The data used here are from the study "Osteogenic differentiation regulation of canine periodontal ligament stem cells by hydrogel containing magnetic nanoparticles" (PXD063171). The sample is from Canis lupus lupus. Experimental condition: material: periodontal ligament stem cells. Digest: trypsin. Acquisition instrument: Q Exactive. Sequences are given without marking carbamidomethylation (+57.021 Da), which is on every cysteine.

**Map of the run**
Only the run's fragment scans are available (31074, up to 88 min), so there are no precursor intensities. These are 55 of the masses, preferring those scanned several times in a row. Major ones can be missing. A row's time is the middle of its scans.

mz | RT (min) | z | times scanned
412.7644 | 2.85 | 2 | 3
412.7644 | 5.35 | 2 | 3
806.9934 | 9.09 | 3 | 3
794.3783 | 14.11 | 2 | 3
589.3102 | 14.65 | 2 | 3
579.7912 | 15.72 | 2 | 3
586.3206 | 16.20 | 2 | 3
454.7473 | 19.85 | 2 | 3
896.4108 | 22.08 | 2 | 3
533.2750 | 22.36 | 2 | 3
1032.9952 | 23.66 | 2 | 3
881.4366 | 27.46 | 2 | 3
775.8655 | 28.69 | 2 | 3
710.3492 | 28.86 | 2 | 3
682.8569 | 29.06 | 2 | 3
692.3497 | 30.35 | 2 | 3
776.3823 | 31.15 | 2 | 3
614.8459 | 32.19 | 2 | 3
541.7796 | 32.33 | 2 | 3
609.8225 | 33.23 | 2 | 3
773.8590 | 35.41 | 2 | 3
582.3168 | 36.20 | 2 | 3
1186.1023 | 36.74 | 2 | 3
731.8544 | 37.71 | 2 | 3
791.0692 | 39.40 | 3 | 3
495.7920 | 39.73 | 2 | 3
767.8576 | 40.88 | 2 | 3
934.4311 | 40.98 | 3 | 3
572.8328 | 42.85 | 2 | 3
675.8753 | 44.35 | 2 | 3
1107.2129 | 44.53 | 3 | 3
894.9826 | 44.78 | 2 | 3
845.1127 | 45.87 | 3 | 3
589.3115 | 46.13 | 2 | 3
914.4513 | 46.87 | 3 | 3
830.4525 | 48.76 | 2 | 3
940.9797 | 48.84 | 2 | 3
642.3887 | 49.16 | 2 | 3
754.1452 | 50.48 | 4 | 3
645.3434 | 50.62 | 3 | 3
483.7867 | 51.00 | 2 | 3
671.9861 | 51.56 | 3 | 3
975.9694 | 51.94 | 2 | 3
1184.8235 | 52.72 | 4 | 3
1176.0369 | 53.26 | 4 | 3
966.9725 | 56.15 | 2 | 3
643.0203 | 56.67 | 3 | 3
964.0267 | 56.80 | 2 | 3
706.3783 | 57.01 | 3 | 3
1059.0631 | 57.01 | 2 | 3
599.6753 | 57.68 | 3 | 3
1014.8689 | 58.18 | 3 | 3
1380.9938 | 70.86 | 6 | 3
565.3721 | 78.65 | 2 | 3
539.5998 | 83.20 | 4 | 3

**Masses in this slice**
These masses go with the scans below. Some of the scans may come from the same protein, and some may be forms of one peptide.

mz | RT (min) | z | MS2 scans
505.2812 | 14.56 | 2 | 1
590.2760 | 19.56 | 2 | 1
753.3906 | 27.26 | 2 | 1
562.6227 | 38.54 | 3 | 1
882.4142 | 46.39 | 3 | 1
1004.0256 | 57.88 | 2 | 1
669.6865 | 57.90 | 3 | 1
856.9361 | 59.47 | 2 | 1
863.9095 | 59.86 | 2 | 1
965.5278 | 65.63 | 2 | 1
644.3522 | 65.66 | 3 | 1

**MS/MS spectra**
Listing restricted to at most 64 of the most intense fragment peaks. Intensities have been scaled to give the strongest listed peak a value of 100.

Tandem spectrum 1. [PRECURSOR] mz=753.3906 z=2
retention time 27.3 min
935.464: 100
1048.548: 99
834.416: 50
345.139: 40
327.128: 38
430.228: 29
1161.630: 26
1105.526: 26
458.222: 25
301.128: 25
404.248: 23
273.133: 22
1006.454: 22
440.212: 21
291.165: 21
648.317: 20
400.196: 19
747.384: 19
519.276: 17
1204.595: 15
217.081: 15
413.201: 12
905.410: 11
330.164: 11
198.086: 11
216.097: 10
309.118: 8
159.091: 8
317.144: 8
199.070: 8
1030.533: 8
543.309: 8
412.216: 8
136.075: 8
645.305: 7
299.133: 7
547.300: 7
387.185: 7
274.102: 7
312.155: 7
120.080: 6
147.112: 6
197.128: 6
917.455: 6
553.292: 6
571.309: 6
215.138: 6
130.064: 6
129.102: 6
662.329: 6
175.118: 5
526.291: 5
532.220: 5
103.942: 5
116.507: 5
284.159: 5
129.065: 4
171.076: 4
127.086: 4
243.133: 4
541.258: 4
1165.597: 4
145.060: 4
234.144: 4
Matched peaks: 147.112 [y1], 234.144 [y2], 291.165 [y3], 404.248 [y4], 519.276 [y5], 648.317 [y6], 747.384 [y7], 834.416 [y8], 935.464 [y9], 1048.548 [y10], 1161.630 [y11], 129.065 [b2], 216.097 [b3], 345.139 [b4], 458.222 [b5], 571.309 [b6], 129.102 [y1-H2O], 917.455 [y9-H2O], 1030.533 [y10-H2O], 198.086 [b3-H2O], 327.128 [b4-H2O], 440.212 [b5-H2O], 553.292 [b6-H2O], 317.144 [a4], 430.228 [a5], 543.309 [a6], 145.060 [GS internal], 197.128 [LT-H2O internal], 199.070 [SE-H2O internal], 215.138 [LT internal], 217.081 [SE internal], 243.133 [EI internal], 274.102 [GSE internal], 312.155 [SEI-H2O internal], 330.164 [SEI internal], 387.185 [GSEI internal]
Suggested sequence: AGSEILTSVEDIGSK [99%]

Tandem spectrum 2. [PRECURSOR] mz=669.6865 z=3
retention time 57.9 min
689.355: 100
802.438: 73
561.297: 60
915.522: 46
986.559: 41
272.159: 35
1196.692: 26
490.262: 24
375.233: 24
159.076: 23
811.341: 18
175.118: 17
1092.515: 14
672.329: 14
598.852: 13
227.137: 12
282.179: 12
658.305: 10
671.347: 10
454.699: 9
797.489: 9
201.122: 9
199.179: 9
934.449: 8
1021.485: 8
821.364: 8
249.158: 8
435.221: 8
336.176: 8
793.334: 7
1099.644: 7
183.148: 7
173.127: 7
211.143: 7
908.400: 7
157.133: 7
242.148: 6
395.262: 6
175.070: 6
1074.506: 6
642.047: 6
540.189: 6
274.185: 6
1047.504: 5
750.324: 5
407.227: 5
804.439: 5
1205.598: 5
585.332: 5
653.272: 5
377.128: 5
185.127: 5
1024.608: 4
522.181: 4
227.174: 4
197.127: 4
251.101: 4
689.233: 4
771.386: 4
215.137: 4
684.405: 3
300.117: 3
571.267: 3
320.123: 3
Matched peaks: 175.118 [y1], 274.185 [y2], 375.233 [y3], 490.262 [y4], 561.297 [y5], 689.355 [y6], 802.438 [y7], 915.522 [y8], 986.559 [y9], 1099.644 [y10], 1196.692 [y11], 598.852 [y11++], 159.076 [b2], 272.159 [b3], 435.221 [b4], 811.341 [b8], 908.400 [b9], 1021.485 [b10], 1092.515 [b11], 1205.598 [b12], 671.347 [y6-H2O], 672.329 [y6-NH3], 336.176 [y6-H2O++], 793.334 [b8-H2O], 1074.506 [b11-H2O], 407.227 [a4], 157.133 [AL-CO internal], 173.127 [TV-CO internal], 175.070 [SS internal], 183.148 [PL-CO internal], 185.127 [AL internal], 199.179 [LL-CO internal], 201.122 [TV internal], 211.143 [PL internal], 227.174 [LL internal], 242.148 [LQ internal], 251.101 [YS internal], 282.179 [PLA internal], 300.117 [SDP internal], 377.128 [SSSD internal], 395.262 [PLAL internal]
Suggested sequence: SALYSSSDPLALLQADTVR [99%]

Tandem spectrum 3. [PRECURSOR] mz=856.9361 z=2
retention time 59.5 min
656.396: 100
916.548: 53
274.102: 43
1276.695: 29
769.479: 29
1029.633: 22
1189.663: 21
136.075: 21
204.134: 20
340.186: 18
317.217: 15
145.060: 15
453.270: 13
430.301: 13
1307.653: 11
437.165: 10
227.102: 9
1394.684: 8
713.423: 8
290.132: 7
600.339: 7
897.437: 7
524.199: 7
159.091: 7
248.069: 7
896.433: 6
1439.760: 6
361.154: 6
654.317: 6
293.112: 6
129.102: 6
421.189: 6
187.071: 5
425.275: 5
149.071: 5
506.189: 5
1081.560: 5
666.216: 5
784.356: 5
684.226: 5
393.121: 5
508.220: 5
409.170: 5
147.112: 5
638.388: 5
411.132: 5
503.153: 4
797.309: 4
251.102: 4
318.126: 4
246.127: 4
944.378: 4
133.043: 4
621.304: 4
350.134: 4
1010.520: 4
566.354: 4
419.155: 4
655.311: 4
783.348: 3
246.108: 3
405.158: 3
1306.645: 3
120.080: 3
Matched peaks: 147.112 [y1], 204.134 [y2], 317.217 [y3], 430.301 [y4], 656.396 [y6], 769.479 [y7], 916.548 [y8], 1029.633 [y9], 1189.663 [y10], 1276.695 [y11], 1439.760 [y12], 145.060 [b2], 274.102 [b3], 437.165 [b4], 524.199 [b5], 684.226 [b6], 797.309 [b7], 944.378 [b8], 129.102 [y1-H2O], 638.388 [y6-H2O], 419.155 [b4-H2O], 506.189 [b5-H2O], 666.216 [b6-H2O], 246.108 [a3], 409.170 [a4], 187.071 [GE internal], 227.102 [PE internal], 248.069 [SC internal], 251.102 [YS internal], 293.112 [EY internal], 340.186 [LPE internal], 350.134 [GEY internal], 361.154 [SCI internal], 393.121 [YSC-H2O internal], 411.132 [YSC internal], 421.189 [CIF internal], 453.270 [LPEL internal], 508.220 [SCIF internal], 120.080 [F immonium], 133.043 [C(cam) immonium], 136.075 [Y immonium]
Suggested sequence: SGEYSCIFLPELLGK [99%]

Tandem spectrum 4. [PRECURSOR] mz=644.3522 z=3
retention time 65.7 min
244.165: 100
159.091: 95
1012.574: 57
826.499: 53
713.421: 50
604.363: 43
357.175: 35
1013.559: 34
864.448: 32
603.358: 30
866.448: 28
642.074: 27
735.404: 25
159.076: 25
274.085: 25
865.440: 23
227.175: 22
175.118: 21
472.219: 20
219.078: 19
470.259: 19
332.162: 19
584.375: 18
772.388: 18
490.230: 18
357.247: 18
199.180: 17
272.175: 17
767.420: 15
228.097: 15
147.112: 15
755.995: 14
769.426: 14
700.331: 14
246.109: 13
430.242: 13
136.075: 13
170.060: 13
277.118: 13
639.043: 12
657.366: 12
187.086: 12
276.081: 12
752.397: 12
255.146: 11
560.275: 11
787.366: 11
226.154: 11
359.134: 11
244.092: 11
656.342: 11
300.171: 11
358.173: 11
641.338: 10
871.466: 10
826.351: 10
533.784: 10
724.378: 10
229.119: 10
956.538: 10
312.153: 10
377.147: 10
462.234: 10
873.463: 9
Matched peaks: 147.112 [y1], 244.165 [y2], 357.247 [y3], 584.375 [y5], 713.421 [y6], 826.499 [y7], 1012.574 [y8], 159.076 [b2], 246.109 [b3], 377.147 [b4], 490.230 [b5], 226.154 [y2-H2O], 228.097 [b3-H2O], 359.134 [b4-H2O], 472.219 [b5-H2O], 700.331 [b7-H2O], 787.366 [b8-H2O], 462.234 [a5], 199.180 [LL-CO internal], 219.078 [SM internal], 227.175 [LL internal], 229.119 [LD internal], 244.092 [EN internal], 272.175 [IW-CO internal], 300.171 [IW internal], 332.162 [SML internal], 357.175 [LEN internal], 470.259 [LENI internal], 159.091 [W immonium]
Suggested sequence: SASMLLDSIWLENILPK with an M+1 precursor [99%]

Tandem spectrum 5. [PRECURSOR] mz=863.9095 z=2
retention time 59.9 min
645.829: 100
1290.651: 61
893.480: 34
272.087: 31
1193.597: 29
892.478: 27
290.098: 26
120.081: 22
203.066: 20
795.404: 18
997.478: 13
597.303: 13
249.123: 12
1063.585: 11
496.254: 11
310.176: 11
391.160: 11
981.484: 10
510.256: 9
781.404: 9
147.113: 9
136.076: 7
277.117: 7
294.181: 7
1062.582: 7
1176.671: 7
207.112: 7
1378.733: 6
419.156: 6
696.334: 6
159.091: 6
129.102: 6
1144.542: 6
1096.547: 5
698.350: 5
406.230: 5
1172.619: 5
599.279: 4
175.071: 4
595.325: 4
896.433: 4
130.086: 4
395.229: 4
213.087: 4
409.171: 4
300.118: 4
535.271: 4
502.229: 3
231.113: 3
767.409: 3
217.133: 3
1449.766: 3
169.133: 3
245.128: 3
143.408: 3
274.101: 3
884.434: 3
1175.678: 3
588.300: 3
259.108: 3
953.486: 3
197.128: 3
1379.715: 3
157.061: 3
Matched peaks: 147.113 [y1], 310.176 [y2], 496.254 [y3], 595.325 [y4], 781.404 [y5], 896.433 [y6], 997.478 [y7], 1096.547 [y8], 1193.597 [y9], 597.303 [y9++], 1290.651 [y10], 645.829 [y10++], 203.066 [b2], 290.098 [b3], 129.102 [y1-H2O], 130.086 [y1-NH3], 588.300 [y9-H2O++], 272.087 [b3-H2O], 419.156 [b4-H2O], 175.071 [a2], 169.133 [PV-CO internal], 197.128 [PV internal], 217.133 [FP-CO internal], 245.128 [FP internal], 294.181 [PPV internal], 395.229 [PPVT internal], 502.229 [VTDW internal], 510.256 [PPVTD internal], 599.279 [PVTDW internal], 696.334 [PPVTDW internal], 698.350 [PVTDWV internal], 120.081 [F immonium], 136.076 [Y immonium], 159.091 [W immonium]
Suggested sequence: SDSFPPVTDWVWYK [99%]
Looks chimeric with: EFADSLGIPFLETSAK (2+, m/z 862.94): 277.117 [b2], 406.230 [y4], 535.271 [y5], 892.478 [y8], 1062.582 [y10]

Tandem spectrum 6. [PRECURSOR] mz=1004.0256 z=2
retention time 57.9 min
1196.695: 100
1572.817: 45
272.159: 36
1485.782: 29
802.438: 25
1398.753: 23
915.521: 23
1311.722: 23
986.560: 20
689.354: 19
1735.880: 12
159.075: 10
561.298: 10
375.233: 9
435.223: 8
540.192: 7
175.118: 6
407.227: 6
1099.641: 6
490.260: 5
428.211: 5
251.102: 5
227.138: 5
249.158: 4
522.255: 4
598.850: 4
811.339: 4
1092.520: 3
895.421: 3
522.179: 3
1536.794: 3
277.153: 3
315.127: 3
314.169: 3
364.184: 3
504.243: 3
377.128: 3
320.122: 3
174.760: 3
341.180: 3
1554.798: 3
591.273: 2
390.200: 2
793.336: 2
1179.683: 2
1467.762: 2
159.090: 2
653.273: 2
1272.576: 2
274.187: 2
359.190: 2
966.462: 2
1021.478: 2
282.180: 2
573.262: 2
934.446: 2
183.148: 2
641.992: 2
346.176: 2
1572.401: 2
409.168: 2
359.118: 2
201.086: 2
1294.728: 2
The same neutral mass as scan 2, at another charge and at about the same time. Recurring here: that scan's y5, y6, y7, y8, y9, y10, y11 and y11++.
Matched peaks: 175.118 [y1], 274.187 [y2], 375.233 [y3], 490.260 [y4], 561.298 [y5], 689.354 [y6], 802.438 [y7], 915.521 [y8], 986.560 [y9], 1099.641 [y10], 1196.695 [y11], 598.850 [y11++], 1311.722 [y12], 1398.753 [y13], 1485.782 [y14], 1572.817 [y15], 1735.880 [y16], 159.075 [b2], 272.159 [b3], 435.223 [b4], 522.255 [b5], 811.339 [b8], 1021.478 [b10], 1092.520 [b11], 1467.762 [y14-H2O], 1554.798 [y15-H2O], 504.243 [b5-H2O], 591.273 [b6-H2O], 793.336 [b8-H2O], 407.227 [a4], 249.158 [LY-CO internal], 251.102 [YS internal], 277.153 [LY internal], 282.180 [PLA internal], 315.127 [QAD internal], 346.176 [LYS-H2O internal], 364.184 [LYS internal], 377.128 [SSSD internal], 428.211 [LQAD internal]
Suggested sequence: SALYSSSDPLALLQADTVR [99%]

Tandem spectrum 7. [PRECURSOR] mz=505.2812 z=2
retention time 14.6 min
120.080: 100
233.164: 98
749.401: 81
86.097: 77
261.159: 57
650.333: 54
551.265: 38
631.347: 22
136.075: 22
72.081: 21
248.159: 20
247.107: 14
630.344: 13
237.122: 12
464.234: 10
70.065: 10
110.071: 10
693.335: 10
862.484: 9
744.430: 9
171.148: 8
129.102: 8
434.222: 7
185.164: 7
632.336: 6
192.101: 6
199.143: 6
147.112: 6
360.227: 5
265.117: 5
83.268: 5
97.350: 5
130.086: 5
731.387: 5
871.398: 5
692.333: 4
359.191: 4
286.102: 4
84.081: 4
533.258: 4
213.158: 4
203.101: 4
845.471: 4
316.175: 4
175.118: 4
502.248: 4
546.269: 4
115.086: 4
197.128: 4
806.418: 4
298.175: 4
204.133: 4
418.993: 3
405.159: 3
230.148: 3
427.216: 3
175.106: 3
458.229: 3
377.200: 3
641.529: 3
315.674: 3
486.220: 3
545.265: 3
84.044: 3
Matched peaks: 147.112 [y1], 248.159 [y2], 377.200 [y3], 464.234 [y4], 551.265 [y5], 650.333 [y6], 749.401 [y7], 862.484 [y8], 261.159 [b2], 360.227 [b3], 129.102 [y1-H2O], 130.086 [y1-NH3], 230.148 [y2-H2O], 359.191 [y3-H2O], 533.258 [y5-H2O], 731.387 [y7-H2O], 233.164 [a2], 171.148 [VV-CO internal], 185.164 [LV-CO internal], 199.143 [VV internal], 213.158 [LV internal], 405.159 [SSET internal], 72.081 [V immonium], 84.044 [E-H2O immonium], 84.081 [K-NH3 immonium], 86.097 [L/I immonium], 120.080 [F immonium]
Suggested sequence: FLVVSSETK [99%]

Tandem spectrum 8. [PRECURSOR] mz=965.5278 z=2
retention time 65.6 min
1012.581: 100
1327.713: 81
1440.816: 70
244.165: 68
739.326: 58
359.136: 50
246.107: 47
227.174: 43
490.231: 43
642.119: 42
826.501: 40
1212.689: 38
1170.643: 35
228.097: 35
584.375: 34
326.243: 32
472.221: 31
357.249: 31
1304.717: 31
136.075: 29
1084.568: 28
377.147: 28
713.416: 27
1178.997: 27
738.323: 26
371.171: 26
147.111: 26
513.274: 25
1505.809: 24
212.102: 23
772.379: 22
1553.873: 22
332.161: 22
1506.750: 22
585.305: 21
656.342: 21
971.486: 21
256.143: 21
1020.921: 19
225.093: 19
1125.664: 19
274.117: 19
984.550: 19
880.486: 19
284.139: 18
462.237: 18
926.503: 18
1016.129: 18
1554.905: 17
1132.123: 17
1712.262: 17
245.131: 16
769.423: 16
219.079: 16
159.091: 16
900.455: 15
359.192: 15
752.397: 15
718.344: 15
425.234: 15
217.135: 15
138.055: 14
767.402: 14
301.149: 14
Matched peaks: 147.111 [y1], 244.165 [y2], 357.249 [y3], 584.375 [y5], 713.416 [y6], 826.501 [y7], 1012.581 [y8], 1125.664 [y9], 1212.689 [y10], 1327.713 [y11], 1440.816 [y12], 246.107 [b3], 377.147 [b4], 490.231 [b5], 718.344 [b7], 228.097 [b3-H2O], 359.136 [b4-H2O], 472.221 [b5-H2O], 585.305 [b6-H2O], 900.455 [b9-H2O], 462.237 [a5], 217.135 [ML-CO internal], 219.079 [SM internal], 245.131 [ML internal], 332.161 [SML internal], 159.091 [W immonium]
Suggested sequence: SASMLLDSIWLENILPK [90%]
Looks chimeric with: LLVVSNPVDILTYVAWK (2+, m/z 965.56): 227.174 [b2], 326.243 [b3], 767.402 [y6], 880.486 [y7], 1304.717 [y11]

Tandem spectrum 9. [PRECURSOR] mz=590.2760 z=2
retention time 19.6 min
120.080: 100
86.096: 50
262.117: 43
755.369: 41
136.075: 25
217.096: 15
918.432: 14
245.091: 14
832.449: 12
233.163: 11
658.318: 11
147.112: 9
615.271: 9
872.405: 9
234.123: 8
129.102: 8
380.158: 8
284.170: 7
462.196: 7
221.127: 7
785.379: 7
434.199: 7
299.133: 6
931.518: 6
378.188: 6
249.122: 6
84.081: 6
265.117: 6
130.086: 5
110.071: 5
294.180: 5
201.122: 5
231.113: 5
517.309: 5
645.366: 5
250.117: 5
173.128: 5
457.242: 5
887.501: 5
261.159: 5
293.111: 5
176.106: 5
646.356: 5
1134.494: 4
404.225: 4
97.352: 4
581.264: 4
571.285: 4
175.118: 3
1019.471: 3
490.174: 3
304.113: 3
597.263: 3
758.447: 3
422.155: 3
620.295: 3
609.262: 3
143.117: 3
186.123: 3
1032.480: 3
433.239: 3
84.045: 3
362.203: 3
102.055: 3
Matched peaks: 147.112 [y1], 294.180 [y2], 457.242 [y3], 571.285 [y4], 658.318 [y5], 755.369 [y6], 378.188 [y6++], 918.432 [y7], 1032.480 [y8], 262.117 [b2], 609.262 [b5], 129.102 [y1-H2O], 130.086 [y1-NH3], 245.091 [b2-NH3], 234.123 [a2], 581.264 [parent-H2O++], 299.133 [PSN internal], 462.196 [NYPS internal], 84.081 [K-NH3 immonium], 120.080 [F immonium], 136.075 [Y immonium]
Suggested sequence: FNYPSNYFK [99%]

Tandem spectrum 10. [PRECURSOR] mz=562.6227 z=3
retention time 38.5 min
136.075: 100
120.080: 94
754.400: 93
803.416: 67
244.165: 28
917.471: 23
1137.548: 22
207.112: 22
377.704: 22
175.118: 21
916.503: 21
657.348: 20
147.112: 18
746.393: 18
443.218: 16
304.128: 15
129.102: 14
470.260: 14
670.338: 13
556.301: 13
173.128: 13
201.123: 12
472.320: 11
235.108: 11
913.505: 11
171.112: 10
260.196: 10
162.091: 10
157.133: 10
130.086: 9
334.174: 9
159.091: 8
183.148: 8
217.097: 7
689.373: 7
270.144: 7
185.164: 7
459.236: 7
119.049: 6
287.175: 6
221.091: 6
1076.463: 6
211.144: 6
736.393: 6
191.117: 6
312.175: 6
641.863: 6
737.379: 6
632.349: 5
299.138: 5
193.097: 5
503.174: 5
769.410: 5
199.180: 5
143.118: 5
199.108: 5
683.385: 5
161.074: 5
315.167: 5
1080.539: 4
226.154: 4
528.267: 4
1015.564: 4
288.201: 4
Matched peaks: 175.118 [y1], 312.175 [y2], 443.218 [y3], 556.301 [y4], 657.348 [y5], 754.400 [y6], 377.704 [y6++], 917.471 [y7], 459.236 [y7++], 1080.539 [y8], 1137.548 [y9], 235.108 [b2], 270.144 [y4-NH3++], 736.393 [y6-H2O], 737.379 [y6-NH3], 217.097 [b2-H2O], 304.128 [b3-H2O], 207.112 [a2], 143.118 [LG-CO internal], 171.112 [LG internal], 173.128 [SL-CO internal], 193.097 [GY-CO internal], 199.108 [PT internal], 201.123 [SL internal], 221.091 [GY internal], 334.174 [LGY internal], 120.080 [F immonium], 136.075 [Y immonium]
Suggested sequence: FSSLLGYYPTIMHR with an M+1 precursor [99%]

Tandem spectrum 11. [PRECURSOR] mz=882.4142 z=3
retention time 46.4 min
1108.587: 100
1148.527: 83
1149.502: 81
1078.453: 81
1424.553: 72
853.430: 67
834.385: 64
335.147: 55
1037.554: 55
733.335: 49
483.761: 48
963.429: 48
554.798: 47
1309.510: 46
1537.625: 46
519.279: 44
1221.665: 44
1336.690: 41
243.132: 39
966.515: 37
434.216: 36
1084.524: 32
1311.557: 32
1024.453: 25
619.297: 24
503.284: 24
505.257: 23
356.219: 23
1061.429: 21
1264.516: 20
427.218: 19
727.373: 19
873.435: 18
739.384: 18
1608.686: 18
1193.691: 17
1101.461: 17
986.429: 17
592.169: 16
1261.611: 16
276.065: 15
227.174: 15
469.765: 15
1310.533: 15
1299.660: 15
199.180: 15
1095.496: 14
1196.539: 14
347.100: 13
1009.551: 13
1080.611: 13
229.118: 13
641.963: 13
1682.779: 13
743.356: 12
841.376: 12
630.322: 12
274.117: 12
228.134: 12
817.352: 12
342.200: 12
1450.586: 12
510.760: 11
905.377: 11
Matched peaks: 335.147 [y2], 434.216 [y3], 505.257 [y4], 619.297 [y5], 733.335 [y6], 834.385 [y7], 963.429 [y8], 1078.453 [y9], 1149.502 [y10], 1309.510 [y11], 1424.553 [y12], 1537.625 [y13], 1608.686 [y14], 739.384 [b6], 853.430 [b7], 427.218 [b7++], 966.515 [b8], 483.761 [b8++], 1037.554 [b9], 519.279 [b9++], 1108.587 [b10], 554.798 [b10++], 1221.665 [b11], 1336.690 [b12], 1682.779 [b15], 817.352 [y7-NH3], 1061.429 [y9-NH3], 510.760 [b9-NH3++], 274.117 [a2], 1009.551 [a9], 228.134 [LN internal], 229.118 [LD internal], 276.065 [DC internal], 347.100 [DCA internal]
Suggested sequence: DWRPALNLAALDCADETNNAVCR [99%]

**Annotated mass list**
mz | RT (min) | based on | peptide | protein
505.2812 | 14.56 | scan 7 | FLVVSSETK | BSG
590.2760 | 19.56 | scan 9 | FNYPSNYFK | MT-ND5
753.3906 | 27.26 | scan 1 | AGSEILTSVEDIGSK | BSG
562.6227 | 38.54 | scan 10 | FSSLLGYYPTIMHR with an M+1 precursor | MT-ND5
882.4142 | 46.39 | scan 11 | DWRPALNLAALDCADETNNAVCR | QSOX1
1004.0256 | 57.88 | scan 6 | SALYSSSDPLALLQADTVR | QSOX1
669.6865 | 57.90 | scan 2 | SALYSSSDPLALLQADTVR | QSOX1
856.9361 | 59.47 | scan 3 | SGEYSCIFLPELLGK | BSG
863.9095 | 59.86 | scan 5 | SDSFPPVTDWVWYK | BSG
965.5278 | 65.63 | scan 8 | SASMLLDSIWLENILPK | MT-ND5
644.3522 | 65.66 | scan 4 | SASMLLDSIWLENILPK with an M+1 precursor | MT-ND5

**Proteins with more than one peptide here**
- Scans 1, 3, 5 and 7: 4 peptides of Basigin (BSG, A0A8P0PQH6). These scans cover residues 22-36, 82-96, 128-141 and 158-166 of its 317 residues.
- Scans 2, 6 and 11: 2 peptides of Sulfhydryl oxidase (QSOX1, A0A8C0PUZ8). These scans cover residues 31-49 and 87-109 of its 740 residues.
- Scans 4, 8, 9 and 10: 3 peptides of NADH-ubiquinone oxidoreductase chain 5 (MT-ND5, Q9ZZ57). These scans cover residues 513-535 and 548-564 of its 606 residues.